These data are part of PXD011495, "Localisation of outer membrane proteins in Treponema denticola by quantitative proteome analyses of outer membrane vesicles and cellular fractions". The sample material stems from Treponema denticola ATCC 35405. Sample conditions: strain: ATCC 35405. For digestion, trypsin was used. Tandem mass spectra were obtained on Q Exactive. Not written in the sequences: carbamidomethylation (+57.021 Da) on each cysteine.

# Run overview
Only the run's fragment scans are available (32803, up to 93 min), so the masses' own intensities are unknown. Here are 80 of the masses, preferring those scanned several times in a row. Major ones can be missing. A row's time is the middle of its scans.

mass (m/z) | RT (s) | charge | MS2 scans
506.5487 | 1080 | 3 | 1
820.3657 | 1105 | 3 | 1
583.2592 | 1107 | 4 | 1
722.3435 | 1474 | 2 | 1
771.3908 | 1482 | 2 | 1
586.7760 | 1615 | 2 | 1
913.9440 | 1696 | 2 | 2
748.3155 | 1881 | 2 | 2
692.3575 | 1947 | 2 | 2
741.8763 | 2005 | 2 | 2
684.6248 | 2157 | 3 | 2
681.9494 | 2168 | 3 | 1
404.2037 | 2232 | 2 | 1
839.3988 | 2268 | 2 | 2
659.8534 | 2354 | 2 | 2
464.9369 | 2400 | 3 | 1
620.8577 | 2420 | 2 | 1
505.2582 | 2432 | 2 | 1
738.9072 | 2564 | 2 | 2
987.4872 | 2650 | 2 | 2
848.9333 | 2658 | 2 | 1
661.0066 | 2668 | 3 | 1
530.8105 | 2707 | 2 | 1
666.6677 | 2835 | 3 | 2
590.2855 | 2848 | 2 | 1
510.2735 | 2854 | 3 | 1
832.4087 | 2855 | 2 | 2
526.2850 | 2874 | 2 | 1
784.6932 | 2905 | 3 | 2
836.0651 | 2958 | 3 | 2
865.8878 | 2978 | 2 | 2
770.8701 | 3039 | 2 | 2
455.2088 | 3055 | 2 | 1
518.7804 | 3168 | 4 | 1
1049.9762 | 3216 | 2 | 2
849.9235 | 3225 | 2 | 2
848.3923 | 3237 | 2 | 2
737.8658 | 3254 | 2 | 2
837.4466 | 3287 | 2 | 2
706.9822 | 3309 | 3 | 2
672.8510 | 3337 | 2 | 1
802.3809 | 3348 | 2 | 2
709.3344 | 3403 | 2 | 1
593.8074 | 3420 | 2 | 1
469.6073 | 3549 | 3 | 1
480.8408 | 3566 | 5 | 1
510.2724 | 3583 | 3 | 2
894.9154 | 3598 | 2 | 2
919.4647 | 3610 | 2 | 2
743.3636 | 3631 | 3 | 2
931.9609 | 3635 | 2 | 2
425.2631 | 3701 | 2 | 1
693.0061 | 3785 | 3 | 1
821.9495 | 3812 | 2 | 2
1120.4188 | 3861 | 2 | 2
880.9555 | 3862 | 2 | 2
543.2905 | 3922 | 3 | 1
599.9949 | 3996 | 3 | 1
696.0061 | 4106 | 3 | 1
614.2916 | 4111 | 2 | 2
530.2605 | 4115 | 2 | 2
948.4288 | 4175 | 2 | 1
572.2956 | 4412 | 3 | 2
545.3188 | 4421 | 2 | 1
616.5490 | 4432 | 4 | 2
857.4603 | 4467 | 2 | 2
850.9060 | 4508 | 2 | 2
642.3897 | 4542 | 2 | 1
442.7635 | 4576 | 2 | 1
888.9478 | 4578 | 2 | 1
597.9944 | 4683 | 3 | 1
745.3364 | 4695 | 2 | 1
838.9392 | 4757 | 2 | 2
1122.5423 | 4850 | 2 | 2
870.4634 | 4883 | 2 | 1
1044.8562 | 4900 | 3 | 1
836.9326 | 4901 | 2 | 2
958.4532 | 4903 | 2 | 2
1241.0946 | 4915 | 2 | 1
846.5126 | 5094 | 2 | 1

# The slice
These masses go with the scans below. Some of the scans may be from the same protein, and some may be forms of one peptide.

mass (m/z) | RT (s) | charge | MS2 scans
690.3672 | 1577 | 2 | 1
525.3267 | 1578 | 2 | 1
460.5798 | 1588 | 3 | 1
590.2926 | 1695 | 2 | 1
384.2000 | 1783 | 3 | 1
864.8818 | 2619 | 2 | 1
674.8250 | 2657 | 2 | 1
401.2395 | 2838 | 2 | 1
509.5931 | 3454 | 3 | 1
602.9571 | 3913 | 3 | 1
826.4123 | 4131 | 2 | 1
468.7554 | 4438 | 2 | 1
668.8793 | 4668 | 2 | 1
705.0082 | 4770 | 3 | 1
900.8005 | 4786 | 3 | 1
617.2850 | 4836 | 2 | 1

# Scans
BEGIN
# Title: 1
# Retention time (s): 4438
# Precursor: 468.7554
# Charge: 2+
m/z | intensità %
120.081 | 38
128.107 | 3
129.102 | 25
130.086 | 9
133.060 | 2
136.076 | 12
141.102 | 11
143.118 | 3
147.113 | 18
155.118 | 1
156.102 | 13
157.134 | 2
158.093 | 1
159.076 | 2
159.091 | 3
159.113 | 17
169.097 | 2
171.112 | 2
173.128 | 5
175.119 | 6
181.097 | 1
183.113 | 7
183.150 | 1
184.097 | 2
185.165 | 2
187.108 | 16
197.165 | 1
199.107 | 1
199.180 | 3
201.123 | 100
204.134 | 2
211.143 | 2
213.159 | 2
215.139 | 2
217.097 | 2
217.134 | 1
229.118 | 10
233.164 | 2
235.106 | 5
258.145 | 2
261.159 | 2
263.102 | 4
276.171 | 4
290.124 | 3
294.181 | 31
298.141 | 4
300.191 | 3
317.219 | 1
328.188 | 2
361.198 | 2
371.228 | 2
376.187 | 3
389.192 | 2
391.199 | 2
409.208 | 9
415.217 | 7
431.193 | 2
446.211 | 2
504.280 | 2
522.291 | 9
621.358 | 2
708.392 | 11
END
Fragment ions:
201.123,a2+
120.081,F immonium
294.181,y2+
129.102,y1-H2O+
147.113,y1+
159.113,internal SV-CO
187.108,internal SV
708.392,y6+
229.118,b2+
409.208,y3+
522.291,y4+
130.086,y1-NH3+
415.217,b4+
235.106,internal DF-CO
298.141,b3-H2O+
263.102,internal DF
276.171,y2-H2O+
300.191,internal ISV
376.187,internal LDF
185.165,internal VL-CO
504.280,y4-H2O+
328.188,internal VLD
169.097,internal SV-H2O
391.199,y3-H2O+
621.358,y5+
213.159,internal VL
Best match: DISVLDFK (confidence 99%)

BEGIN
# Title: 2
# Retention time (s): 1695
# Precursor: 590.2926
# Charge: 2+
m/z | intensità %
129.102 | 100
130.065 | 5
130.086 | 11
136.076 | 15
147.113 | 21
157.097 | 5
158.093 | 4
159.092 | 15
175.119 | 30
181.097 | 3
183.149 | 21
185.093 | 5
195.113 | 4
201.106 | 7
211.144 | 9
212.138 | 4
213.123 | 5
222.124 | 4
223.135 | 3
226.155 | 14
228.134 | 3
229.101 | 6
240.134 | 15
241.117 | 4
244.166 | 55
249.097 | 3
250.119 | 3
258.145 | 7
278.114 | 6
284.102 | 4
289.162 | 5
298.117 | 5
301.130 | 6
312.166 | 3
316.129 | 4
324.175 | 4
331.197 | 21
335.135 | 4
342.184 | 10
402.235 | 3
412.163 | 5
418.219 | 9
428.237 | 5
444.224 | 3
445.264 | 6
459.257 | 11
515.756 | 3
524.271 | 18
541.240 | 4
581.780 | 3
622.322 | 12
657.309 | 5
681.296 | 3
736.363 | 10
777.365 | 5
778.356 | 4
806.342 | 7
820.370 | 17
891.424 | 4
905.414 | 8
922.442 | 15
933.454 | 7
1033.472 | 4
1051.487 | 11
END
Fragment ions:
129.102,y1-H2O+
244.166,y2+
147.113,y1+
331.197,y3+
922.442,y8+
240.134,b2-H2O+
136.076,Y immonium
159.092,W immonium
226.155,y2-H2O+
622.322,y6+
130.086,y1-NH3+
1051.487,y9+
459.257,y5+
736.363,y7+
905.414,y8-NH3+
258.145,b2+
335.135,internal NYG
241.117,b2-NH3+
778.356,b6+
541.240,b4-NH3+
1033.472,b9+
581.780,precursor-NH3++
444.224,b3+
402.235,y4+
Best match: KEWNYGASPK (confidence 99%)

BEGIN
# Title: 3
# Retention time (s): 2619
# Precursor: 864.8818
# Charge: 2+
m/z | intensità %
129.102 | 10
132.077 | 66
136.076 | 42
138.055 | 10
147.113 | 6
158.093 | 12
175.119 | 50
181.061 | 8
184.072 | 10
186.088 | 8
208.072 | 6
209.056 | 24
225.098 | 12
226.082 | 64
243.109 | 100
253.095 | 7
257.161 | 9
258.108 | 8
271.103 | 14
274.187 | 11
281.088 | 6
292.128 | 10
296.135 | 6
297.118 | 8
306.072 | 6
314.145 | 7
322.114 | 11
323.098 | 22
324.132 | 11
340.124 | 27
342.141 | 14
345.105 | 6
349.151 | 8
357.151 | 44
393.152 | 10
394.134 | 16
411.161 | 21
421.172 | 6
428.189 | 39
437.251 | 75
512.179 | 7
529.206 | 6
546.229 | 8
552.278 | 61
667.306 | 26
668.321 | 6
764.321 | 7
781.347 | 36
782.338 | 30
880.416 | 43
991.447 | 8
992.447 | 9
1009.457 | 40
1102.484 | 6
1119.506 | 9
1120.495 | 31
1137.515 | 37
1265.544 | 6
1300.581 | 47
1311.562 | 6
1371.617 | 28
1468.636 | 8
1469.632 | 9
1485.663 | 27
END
Fragment ions:
243.109,b2+
437.251,y3+
226.082,b2-NH3+
552.278,y4+
175.119,y1+
1300.581,y10+
357.151,b3+
880.416,y7+
136.076,Y immonium
1009.457,y8+
428.189,b4+
1137.515,y9+
781.347,y6+
1120.495,y9-NH3+
1371.617,y11+
340.124,b3-NH3+
1485.663,y12+
667.306,y5+
411.161,b4-NH3+
158.093,y1-NH3+
225.098,b2-H2O+
274.187,y2+
292.128,internal YQ
257.161,y2-NH3+
1119.506,y9-H2O+
1469.632,y12-NH3+ isotope
992.447,y8-H2O+ isotope
186.088,internal NA
1468.636,y12-NH3+
349.151,internal NAY
258.108,internal QE
991.447,y8-H2O+
764.321,y6-NH3+
314.145,internal QNA
421.172,internal YQE
345.105,internal NDD
Best match: NQNAYQEVNDDYVR selected as M+1 (confidence 90%)

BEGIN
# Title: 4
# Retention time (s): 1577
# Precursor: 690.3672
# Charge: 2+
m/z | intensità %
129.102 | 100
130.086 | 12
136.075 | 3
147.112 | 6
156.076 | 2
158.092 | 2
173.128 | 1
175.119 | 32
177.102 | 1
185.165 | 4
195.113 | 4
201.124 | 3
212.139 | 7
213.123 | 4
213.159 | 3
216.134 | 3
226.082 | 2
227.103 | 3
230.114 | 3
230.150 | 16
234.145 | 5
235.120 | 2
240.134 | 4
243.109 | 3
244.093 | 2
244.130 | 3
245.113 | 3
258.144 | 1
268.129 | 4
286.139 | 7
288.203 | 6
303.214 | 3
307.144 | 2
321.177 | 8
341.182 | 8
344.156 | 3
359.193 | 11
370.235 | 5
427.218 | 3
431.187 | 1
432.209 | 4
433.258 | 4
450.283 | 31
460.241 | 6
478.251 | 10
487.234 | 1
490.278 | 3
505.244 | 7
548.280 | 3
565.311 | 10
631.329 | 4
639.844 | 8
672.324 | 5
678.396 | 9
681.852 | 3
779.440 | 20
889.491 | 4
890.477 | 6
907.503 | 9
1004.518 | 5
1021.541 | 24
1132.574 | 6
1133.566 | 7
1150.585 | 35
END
Fragment ions:
1150.585,y9+
175.119,y1+
450.283,y3+
1021.541,y8+
779.440,y6+
230.150,b2+
359.193,b3+
565.311,y4+
678.396,y5+
907.503,y7+
341.182,b3-H2O+
639.844,y10++
1133.566,y9-NH3+
212.139,b2-H2O+
1132.574,y9-H2O+
890.477,y7-NH3+
1004.518,y8-NH3+
240.134,internal KE-H2O
433.258,y3-NH3+
631.329,y10-NH3++
213.123,b2-NH3+
889.491,y7-H2O+
303.214,y2+
243.109,internal NQ
681.852,precursor-NH3++
548.280,y4-NH3+
344.156,internal NQT
230.114,internal QT
244.093,internal EN
226.082,internal EN-H2O
158.092,y1-NH3+
258.144,internal KE
Best match: TKENQTIDFKR (confidence 99%)

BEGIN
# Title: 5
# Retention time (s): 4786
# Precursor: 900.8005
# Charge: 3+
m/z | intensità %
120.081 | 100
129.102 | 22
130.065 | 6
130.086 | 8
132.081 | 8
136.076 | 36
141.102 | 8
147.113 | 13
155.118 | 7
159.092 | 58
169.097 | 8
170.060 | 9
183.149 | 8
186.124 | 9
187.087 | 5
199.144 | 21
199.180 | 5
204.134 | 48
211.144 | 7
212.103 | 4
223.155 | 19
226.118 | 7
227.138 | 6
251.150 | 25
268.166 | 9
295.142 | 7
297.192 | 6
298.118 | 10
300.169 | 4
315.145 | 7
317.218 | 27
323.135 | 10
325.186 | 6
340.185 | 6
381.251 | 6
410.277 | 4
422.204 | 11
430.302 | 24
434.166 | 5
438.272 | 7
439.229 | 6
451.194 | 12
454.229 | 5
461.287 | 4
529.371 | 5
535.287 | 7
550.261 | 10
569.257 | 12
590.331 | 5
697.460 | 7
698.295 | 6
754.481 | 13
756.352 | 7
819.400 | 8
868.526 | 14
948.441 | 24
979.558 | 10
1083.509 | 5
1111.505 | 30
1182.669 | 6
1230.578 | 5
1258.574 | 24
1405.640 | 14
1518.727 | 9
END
Fragment ions:
120.081,F immonium
159.092,W immonium
204.134,y2+
136.076,Y immonium
1111.505,b9+
317.218,y3+
251.150,b2+
1258.574,b10+
948.441,b8+
430.302,y4+
129.102,y1-H2O+
223.155,a2+
1405.640,b11+
868.526,y9+
147.113,y1+
754.481,y8+
569.257,internal PLEND
979.558,y10-NH3+
186.124,y2-H2O+
1518.727,b12+
268.166,internal PAV
183.149,internal LP-CO
130.086,y1-NH3+
169.097,internal PA
819.400,b7+
141.102,internal PA-CO
315.145,internal WQ
211.144,internal LP
697.460,y7+
295.142,internal FF
226.118,internal GPA
325.186,internal GPAV
698.295,internal PLENDE
381.251,internal PAVI
340.185,internal PLE
1182.669,y11+
454.229,internal PLEN
529.371,y5+
590.331,b5+
1230.578,a10+
1083.509,a9+
300.169,internal LW
461.287,b4+
Best match: HLPLENDEYFFLWQNGPAVIIGK (confidence 99%)

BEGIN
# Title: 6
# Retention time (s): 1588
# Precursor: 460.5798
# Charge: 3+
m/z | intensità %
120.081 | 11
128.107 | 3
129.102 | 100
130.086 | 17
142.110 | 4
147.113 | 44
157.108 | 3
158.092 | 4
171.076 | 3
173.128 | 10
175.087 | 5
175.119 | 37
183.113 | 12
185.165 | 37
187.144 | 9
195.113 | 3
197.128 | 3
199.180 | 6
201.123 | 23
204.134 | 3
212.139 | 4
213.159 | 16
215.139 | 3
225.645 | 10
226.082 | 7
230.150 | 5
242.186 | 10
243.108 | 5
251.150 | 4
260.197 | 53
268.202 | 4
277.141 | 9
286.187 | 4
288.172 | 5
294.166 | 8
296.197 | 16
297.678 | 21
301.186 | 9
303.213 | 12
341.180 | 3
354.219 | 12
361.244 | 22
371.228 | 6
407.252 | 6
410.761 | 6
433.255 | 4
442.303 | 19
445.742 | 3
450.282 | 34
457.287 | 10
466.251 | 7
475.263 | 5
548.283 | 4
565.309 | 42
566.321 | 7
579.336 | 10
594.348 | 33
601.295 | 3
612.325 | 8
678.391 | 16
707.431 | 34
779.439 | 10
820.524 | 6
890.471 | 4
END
The same neutral mass as scan 4, in a different charge state and at about the same time. Shared peaks include that scan's b2+, y1+, y2+, y3+, y4+, y5+ and y6+.
Fragment ions:
565.309,y4+
175.119,y1+
450.282,y3+
678.391,y5+
303.213,y2+
120.081,F immonium
779.439,y6+
225.645,y3++
230.150,b2+
158.092,y1-NH3+
212.139,b2-H2O+
286.187,y2-NH3+
433.255,y3-NH3+
548.283,y4-NH3+
890.471,y7-NH3+
601.295,b5+
157.108,y1-H2O+
445.742,y7-NH3++
341.180,b3-H2O+
Best match: TKENQTIDFKR (confidence 95%)
Apparently also in the isolation window: VLLHRPGK [z=2] - y1+ 147.113, y2+ 204.134, b2+ 213.159, y3+ 301.186, y4+ 457.287, y5+ 594.348, y6+ 707.431

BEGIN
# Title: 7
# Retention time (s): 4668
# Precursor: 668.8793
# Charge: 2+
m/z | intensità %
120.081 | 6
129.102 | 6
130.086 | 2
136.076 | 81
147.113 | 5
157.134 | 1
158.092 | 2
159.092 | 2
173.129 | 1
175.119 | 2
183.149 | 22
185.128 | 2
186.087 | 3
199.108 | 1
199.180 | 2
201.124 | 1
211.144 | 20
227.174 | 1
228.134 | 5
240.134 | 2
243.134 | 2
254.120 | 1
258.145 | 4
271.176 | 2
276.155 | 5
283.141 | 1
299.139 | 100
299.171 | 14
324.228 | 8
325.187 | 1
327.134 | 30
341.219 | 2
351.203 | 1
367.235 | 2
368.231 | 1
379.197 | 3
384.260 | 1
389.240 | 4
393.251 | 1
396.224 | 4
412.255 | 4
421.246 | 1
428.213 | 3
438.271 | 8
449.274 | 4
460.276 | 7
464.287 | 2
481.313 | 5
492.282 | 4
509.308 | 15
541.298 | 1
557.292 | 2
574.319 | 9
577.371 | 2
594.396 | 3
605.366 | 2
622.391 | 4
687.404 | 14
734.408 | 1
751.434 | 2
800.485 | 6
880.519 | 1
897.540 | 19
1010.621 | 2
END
Fragment ions:
299.139,a2+
136.076,Y immonium
327.134,b2+
183.149,internal IP-CO
211.144,internal IP
897.540,y8+
509.308,internal PIINA
687.404,y6+
299.171,internal INA
574.319,y5+
324.228,internal IPI
438.271,internal PIIN
460.276,y4+
129.102,y1-H2O+
800.485,y7+
147.113,y1+
228.134,internal IN
276.155,y2+
622.391,internal PIINAL
258.145,y2-H2O+
389.240,y3+
412.255,internal IINA
449.274,y8++
428.213,internal NALE
186.087,internal NA
130.086,y1-NH3+
557.292,y5-NH3+
243.134,internal LE
185.128,internal AL
341.219,internal IIN
1010.621,y9+
199.180,internal II-CO
158.092,internal NA-CO
157.134,internal AL-CO
880.519,y8-NH3+
227.174,internal II
Best match: YYIPIINALEK (confidence 99%)

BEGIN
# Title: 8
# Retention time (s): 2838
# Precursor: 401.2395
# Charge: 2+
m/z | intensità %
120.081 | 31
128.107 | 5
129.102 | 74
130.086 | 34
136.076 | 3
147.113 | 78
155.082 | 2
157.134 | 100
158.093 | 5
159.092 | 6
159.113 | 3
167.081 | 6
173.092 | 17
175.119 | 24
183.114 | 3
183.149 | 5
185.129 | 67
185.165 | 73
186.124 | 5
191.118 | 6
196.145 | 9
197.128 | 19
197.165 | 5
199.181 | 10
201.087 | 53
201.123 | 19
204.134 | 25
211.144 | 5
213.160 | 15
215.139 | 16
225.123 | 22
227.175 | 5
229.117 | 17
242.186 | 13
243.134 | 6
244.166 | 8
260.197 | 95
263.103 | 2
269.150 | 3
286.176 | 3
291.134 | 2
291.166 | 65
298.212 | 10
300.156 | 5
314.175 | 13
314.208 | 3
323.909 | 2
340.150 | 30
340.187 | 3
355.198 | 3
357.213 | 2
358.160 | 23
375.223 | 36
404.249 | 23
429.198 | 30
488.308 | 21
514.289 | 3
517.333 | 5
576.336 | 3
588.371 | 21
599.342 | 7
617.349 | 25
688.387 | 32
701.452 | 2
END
Fragment ions:
157.134,a2+
260.197,y2+
147.113,y1+
129.102,y1-H2O+
185.129,b2+
201.087,internal AE
375.223,y3+
130.086,y1-NH3+
688.387,y6+
429.198,internal AEID
340.150,internal EID-H2O
617.349,y5+
358.160,internal EID
225.123,internal EI-H2O
488.308,y4+
201.123,internal ID-CO
173.092,internal AE-CO
229.117,internal ID
215.139,internal EI-CO
242.186,y2-H2O+
599.342,y5-H2O+
243.134,internal EI
286.176,a3+
357.213,y3-H2O+
Best match: LAEIDLK (confidence 99%)
Apparently also in the isolation window: VIAIISGK [z=2] - y2+ 204.134, b2+ 213.160, y3+ 291.166, y4+ 404.249, y5+ 517.333, y6+ 588.371, y7+ 701.452

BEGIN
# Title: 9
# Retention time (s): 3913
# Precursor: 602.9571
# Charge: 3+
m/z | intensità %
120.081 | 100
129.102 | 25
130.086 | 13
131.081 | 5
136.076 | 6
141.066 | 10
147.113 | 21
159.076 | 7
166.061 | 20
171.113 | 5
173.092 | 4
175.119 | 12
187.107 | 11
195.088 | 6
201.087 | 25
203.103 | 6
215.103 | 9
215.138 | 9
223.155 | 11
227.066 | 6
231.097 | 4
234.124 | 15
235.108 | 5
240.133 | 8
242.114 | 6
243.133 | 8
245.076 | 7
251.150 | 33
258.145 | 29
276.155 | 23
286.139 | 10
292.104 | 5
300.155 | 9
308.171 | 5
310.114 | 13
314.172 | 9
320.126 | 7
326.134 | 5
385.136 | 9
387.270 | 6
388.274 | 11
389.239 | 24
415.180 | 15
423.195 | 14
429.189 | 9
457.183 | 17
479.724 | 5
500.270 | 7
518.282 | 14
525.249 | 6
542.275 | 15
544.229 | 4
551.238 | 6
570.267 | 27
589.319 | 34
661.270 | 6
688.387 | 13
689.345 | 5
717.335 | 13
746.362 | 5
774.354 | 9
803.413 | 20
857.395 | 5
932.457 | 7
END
Fragment ions:
120.081,F immonium
589.319,y5+
251.150,b2+
258.145,y2-H2O+
570.267,b5+
201.087,internal AE
129.102,y1-H2O+
389.239,y3+
276.155,y2+
147.113,y1+
803.413,y7+
457.183,internal HGDF
415.180,internal EDVA
542.275,a5+
423.195,b4+
518.282,y4+
310.114,internal HGD
130.086,y1-NH3+
688.387,y6+
717.335,b6+
223.155,a2+
187.107,internal DV-CO
286.139,internal DVA
141.066,internal GT-H2O
314.172,internal AEI
774.354,b7+
215.138,internal EI-CO
300.155,internal VAE
215.103,internal DV
243.133,internal EI
245.076,internal ED
159.076,internal GT
932.457,y8+
320.126,internal GDF
500.270,y4-H2O+
195.088,internal HG
227.066,internal ED-H2O
551.238,b10-H2O++
203.103,internal TE-CO
171.113,internal VA
308.171,b3+
857.395,b8-H2O+
746.362,a7+
131.081,internal GT-CO
173.092,internal AE-CO
231.097,internal TE
Best match: IHGDFFGTEDVAEIEK (confidence 99%)

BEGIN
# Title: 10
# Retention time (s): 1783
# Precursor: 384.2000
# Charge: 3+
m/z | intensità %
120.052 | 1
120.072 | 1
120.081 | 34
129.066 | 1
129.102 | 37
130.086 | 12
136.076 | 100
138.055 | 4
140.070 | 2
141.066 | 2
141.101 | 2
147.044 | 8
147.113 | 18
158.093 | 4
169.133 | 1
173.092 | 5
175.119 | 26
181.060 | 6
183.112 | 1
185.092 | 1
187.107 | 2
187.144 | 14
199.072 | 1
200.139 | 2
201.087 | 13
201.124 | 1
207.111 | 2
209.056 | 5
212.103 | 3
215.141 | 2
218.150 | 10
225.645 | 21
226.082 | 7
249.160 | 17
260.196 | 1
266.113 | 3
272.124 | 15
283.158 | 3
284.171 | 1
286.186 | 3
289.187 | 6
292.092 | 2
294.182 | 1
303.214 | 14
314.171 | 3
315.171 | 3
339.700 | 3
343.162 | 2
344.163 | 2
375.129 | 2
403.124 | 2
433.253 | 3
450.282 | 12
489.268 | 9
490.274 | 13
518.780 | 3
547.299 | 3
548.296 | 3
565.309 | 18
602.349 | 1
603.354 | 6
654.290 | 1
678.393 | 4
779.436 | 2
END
Compared with scan 6, this peptide measures about 229.14 Da lighter. Recurring here: that scan's y1+, y2+, y3+, y3++, y4+, y5+ and y6+.
Fragment ions:
120.081,F immonium
175.119,y1+
225.645,y3++
565.309,y4+
303.214,y2+
450.282,y3+
226.082,b2-H2O+
678.393,y5+
158.093,y1-NH3+
339.700,y5++
433.253,y3-NH3+
283.158,y4++
286.186,y2-NH3+
547.299,y4-H2O+
779.436,y6+
Best match: ENQTIDFKR (confidence 99%)

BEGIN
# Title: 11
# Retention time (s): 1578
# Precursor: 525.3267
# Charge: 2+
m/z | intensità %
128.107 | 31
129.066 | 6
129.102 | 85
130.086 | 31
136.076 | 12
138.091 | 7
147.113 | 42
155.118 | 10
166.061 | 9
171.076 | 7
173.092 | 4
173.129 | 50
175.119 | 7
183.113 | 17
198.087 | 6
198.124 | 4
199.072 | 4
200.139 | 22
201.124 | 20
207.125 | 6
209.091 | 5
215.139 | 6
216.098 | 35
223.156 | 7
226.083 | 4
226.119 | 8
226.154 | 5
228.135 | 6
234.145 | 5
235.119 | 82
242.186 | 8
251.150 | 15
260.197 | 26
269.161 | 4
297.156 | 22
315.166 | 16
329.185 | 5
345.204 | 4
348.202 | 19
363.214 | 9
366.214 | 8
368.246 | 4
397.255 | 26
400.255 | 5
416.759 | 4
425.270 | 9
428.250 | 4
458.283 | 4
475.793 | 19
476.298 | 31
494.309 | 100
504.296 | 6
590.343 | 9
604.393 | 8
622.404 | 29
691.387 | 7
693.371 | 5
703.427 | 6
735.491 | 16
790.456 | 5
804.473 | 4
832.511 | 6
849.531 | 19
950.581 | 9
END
Fragment ions:
494.309,y4+
129.102,y1-H2O+
235.119,internal PH
173.129,a2+
147.113,y1+
216.098,internal TN
130.086,y1-NH3+
476.298,y4-H2O+
622.404,y5+
397.255,y3+
260.197,y2+
200.139,internal NI-CO
297.156,b3-H2O+
201.124,b2+
849.531,y7+
348.202,internal PHL
475.793,y8++
183.113,b2-H2O+
735.491,y6+
315.166,b3+
251.150,internal HL
950.581,y8+
425.270,y7++
363.214,internal KPH
242.186,y2-H2O+
223.156,internal HL-CO
198.087,internal TN-H2O
832.511,y7-NH3+
228.135,internal NI
207.125,internal PH-CO
400.255,a4+
790.456,b7+
226.154,internal KP
416.759,y7-NH3++
428.250,b4+
368.246,y6++
Best match: VTNIKPHLK (confidence 99%)

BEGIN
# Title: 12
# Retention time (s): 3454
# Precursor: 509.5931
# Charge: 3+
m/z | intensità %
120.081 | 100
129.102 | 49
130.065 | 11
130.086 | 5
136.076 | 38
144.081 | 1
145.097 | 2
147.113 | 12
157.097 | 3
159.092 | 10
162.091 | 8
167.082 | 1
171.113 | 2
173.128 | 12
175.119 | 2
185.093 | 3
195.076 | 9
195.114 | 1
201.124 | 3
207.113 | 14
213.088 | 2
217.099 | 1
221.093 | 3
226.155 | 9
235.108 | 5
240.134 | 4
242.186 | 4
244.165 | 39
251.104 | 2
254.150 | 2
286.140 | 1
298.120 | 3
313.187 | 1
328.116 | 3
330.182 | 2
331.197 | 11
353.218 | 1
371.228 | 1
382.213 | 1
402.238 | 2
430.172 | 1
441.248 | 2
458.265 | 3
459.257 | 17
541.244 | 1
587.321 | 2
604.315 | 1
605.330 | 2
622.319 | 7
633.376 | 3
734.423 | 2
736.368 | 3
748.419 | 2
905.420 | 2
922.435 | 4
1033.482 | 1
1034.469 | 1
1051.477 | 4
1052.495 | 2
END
Against scan 2, the neutral mass is about 347.19 Da heavier. Shared peaks include scan 2's y2+, y3+, y4+, y5+, y6+, y7+, y8+ and y9+. Shifted by that mass: scan 2's b2+ to 605.330 (b5+ here).
Fragment ions:
120.081,F immonium
129.102,y1-H2O+
244.165,y2+
136.076,Y immonium
459.257,y5+
207.113,a2+
173.128,internal SL-CO
147.113,y1+
331.197,y3+
159.092,W immonium
226.155,y2-H2O+
622.319,y6+
235.108,b2+
130.086,y1-NH3+
1051.477,y9+
242.186,internal LK
922.435,y8+
157.097,y3-H2O++
185.093,internal SP
736.368,y7+
458.265,internal SLKE
201.124,internal SL
221.093,internal YG
402.238,y4+
441.248,y5-H2O+
605.330,b5+
587.321,b5-H2O+
905.420,y8-NH3+
330.182,b3-H2O+
167.082,internal SP-H2O
1033.482,y9-H2O+
371.228,internal LKE
604.315,y6-H2O+
313.187,y3-H2O+
217.099,b2-H2O+
430.172,internal EWN
353.218,internal LKE-H2O
Best match: FSLKEWNYGASPK (confidence 99%)

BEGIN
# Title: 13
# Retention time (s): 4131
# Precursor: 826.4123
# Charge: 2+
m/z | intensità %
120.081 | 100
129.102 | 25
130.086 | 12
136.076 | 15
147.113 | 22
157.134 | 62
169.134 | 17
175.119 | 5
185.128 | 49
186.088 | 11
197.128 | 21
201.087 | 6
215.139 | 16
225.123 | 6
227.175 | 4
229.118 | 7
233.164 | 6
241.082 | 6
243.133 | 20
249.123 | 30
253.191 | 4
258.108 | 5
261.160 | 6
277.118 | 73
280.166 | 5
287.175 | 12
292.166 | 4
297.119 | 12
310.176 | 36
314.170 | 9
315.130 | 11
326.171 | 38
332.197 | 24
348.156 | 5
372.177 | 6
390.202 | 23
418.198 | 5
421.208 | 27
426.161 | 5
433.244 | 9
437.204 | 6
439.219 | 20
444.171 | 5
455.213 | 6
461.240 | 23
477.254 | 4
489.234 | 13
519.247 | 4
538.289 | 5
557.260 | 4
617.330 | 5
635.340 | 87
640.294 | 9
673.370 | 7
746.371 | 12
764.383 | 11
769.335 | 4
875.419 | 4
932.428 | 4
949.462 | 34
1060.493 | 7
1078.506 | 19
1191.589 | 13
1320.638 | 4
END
Fragment ions:
120.081,F immonium
635.340,y5+
277.118,internal FE
157.134,a2+
185.128,b2+
326.171,internal EPV
310.176,y2+
949.462,y8+
249.123,internal FE-CO
421.208,y3-H2O+
129.102,y1-H2O+
332.197,b3+
461.240,b4+
390.202,internal IFE
147.113,y1+
197.128,internal PV
439.219,y3+
243.133,internal EL
1078.506,y9+
169.134,internal PV-CO
215.139,internal EL-CO
136.076,Y immonium
489.234,internal PVEY
1191.589,y10+
130.086,y1-NH3+
746.371,y6-H2O+
297.119,internal EGQ-H2O
764.383,y6+
186.088,internal GQ
315.130,internal EGQ
433.244,a4+
1060.493,y9-H2O+
229.118,internal VE
455.213,internal EPVE
225.123,internal EL-H2O
233.164,internal IF-CO
261.160,internal IF
372.177,internal ELE
444.171,internal EGQE
258.108,internal QE
538.289,y4+
617.330,y5-H2O+
875.419,y7-NH3+
1320.638,y11+
292.166,y2-H2O+
932.428,y8-NH3+
519.247,internal FELE
Best match: AIFELEGQEPVEYK (confidence 99%)

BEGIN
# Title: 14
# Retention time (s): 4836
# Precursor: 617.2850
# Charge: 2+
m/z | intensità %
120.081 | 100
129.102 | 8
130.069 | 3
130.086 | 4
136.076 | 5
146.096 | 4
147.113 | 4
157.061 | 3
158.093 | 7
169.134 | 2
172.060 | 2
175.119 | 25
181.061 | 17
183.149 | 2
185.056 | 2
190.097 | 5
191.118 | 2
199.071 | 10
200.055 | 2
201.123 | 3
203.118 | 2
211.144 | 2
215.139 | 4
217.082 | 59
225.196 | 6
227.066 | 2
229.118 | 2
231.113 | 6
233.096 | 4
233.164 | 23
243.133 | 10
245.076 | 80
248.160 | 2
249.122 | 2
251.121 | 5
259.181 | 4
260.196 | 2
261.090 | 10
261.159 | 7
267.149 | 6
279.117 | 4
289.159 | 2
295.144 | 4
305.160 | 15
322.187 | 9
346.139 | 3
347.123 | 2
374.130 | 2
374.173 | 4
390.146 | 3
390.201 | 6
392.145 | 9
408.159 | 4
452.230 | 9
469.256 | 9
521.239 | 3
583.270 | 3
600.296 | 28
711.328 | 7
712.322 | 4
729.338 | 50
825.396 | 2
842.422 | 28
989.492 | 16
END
Fragment ions:
120.081,F immonium
245.076,b2+
217.082,a2+
729.338,y5+
842.422,y6+
600.296,y4+
175.119,y1+
233.164,internal FI-CO
989.492,y7+
305.160,y2-NH3+
243.133,internal IE
261.090,internal EM
469.256,y3+
392.145,b3+
322.187,y2+
452.230,y3-NH3+
261.159,internal FI
711.328,y5-H2O+
158.093,y1-NH3+
267.149,internal FF-CO
390.201,internal EFI
251.121,internal MF-CO
374.173,internal IEM
233.096,internal EM-CO
215.139,internal IE-CO
295.144,internal FF
279.117,internal MF
408.159,internal EMF
583.270,y4-NH3+
390.146,internal EMF-H2O
521.239,internal FIEM
374.130,b3-H2O+
825.396,y6-NH3+
227.066,b2-H2O+
Best match: DEFIEMFFR (confidence 99%)

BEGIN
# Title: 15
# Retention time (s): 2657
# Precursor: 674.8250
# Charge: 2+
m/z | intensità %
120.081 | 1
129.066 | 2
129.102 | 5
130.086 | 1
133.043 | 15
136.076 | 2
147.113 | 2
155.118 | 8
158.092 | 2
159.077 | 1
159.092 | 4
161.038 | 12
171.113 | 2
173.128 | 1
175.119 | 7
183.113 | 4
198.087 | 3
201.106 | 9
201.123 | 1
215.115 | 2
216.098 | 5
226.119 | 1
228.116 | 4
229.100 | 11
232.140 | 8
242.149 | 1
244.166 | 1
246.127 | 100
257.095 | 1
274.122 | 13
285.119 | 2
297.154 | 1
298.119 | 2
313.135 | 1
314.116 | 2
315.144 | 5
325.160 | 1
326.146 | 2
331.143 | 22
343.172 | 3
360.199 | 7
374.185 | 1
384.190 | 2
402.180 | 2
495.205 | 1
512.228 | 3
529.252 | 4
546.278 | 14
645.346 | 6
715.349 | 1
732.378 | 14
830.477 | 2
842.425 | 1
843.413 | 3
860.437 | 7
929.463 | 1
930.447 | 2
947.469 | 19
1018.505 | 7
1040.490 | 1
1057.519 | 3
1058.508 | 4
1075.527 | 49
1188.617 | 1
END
Fragment ions:
246.127,a2+
1075.527,y10+
331.143,b3+
947.469,y8+
133.043,a1+
732.378,y6+
546.278,y4+
274.122,b2+
232.140,y2+
175.119,y1+
1018.505,y9+
360.199,y3+
860.437,y7+
645.346,y5+
216.098,internal SQ
315.144,internal WQ
159.092,W immonium
1058.508,y10-NH3+
529.252,y4-NH3+
1057.519,y10-H2O+
343.172,y3-NH3+
198.087,internal SQ-H2O
843.413,y7-NH3+
171.113,internal IG
158.092,y1-NH3+
402.180,b4+
215.115,y2-NH3+
129.066,internal GA
930.447,y8-NH3+
159.077,internal AS
929.463,y8-H2O+
313.135,b3-H2O+
374.185,a4+
715.349,y6-NH3+
1188.617,y11+
842.425,y7-H2O+
242.149,internal IGA
Best match: CIGASQSVWQGR (confidence 99%)

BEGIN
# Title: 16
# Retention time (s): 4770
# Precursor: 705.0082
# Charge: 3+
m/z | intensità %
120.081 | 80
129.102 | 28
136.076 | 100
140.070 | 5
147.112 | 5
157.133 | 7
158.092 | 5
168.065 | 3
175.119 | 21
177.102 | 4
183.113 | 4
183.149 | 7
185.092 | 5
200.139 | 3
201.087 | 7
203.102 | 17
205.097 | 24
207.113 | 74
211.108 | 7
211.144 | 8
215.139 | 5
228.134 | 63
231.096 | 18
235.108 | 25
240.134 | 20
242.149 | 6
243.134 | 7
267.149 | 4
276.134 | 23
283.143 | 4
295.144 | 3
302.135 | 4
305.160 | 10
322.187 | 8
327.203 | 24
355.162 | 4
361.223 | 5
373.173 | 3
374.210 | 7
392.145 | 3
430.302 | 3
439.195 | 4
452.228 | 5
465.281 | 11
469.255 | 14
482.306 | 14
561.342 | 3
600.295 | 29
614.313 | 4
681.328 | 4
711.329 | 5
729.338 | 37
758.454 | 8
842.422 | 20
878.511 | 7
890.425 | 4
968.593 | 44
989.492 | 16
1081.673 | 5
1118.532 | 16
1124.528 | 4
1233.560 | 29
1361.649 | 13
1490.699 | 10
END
Against scan 14, the neutral mass is about 879.45 Da heavier. The peaks in common include that scan's y1+, y2+, y3+, y4+, y5+, y6+ and y7+. Moved by the same mass: scan 14's b2+ to 1124.528 (b10+ here).
Fragment ions:
136.076,Y immonium
120.081,F immonium
207.113,a2+
729.338,y5+
600.295,y4+
1233.560,y9+
235.108,b2+
205.097,internal FG
276.134,internal FGA
175.119,y1+
842.422,y6+
1118.532,y8+
989.492,y7+
469.255,y3+
1361.649,y10+
1490.699,y11+
305.160,y2-NH3+
322.187,y2+
243.134,internal IE
242.149,internal GAI
158.092,y1-NH3+
215.139,internal IE-CO
452.228,y3-NH3+
711.329,y5-H2O+
177.102,internal FG-CO
1124.528,b10+
355.162,internal EKD-H2O
267.149,internal FF-CO
439.195,b4+
681.328,y10++
373.173,internal EKD
392.145,internal DEF
295.144,internal FF
Best match: AYFGAIEKDEFIEMFFR (confidence 99%)
Apparently also in the isolation window: LNVLPIYIPPLR [z=2] - b2+ 228.134, b3+ 327.203, y4+ 482.306, y6+ 758.454, y8+ 968.593, y9+ 1081.673

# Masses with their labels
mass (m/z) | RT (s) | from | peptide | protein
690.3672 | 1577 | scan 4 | TKENQTIDFKR | lipoate--protein ligase (Q73JC8)
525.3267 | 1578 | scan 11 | VTNIKPHLK | lipoate--protein ligase (Q73JC8)
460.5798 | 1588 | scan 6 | TKENQTIDFKR | lipoate--protein ligase (Q73JC8)
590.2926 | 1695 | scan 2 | KEWNYGASPK | lipoate--protein ligase (Q73JC8)
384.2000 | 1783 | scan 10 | ENQTIDFKR | lipoate--protein ligase (Q73JC8)
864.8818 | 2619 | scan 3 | NQNAYQEVNDDYVR selected as M+1 | lipoate--protein ligase (Q73JC8)
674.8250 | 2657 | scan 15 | CIGASQSVWQGR | lipoate--protein ligase (Q73JC8)
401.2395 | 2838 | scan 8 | LAEIDLK | lipoate--protein ligase (Q73JC8)
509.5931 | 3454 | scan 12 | FSLKEWNYGASPK | lipoate--protein ligase (Q73JC8)
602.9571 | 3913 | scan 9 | IHGDFFGTEDVAEIEK | lipoate--protein ligase (Q73JC8)
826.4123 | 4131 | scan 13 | AIFELEGQEPVEYK | lipoate--protein ligase (Q73JC8)
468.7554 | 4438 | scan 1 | DISVLDFK | lipoate--protein ligase (Q73JC8)
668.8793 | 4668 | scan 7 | YYIPIINALEK | lipoate--protein ligase (Q73JC8)
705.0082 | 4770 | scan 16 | AYFGAIEKDEFIEMFFR | lipoate--protein ligase (Q73JC8)
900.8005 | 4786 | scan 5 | HLPLENDEYFFLWQNGPAVIIGK | lipoate--protein ligase (Q73JC8)
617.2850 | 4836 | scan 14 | DEFIEMFFR | lipoate--protein ligase (Q73JC8)

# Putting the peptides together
- Scans 1, 2, 3, 4, 5, 6, 7, 8, 9, 10, 11, 12, 13, 14, 15 and 16: 15 peptides of lipoate--protein ligase (TDE_2647, Q73JC8). These scans cover residues 24-60, 91-112, 132-143, 182-190, 192-199, 205-218, 235-247, 277-292 and 308-331 of its 331 residues.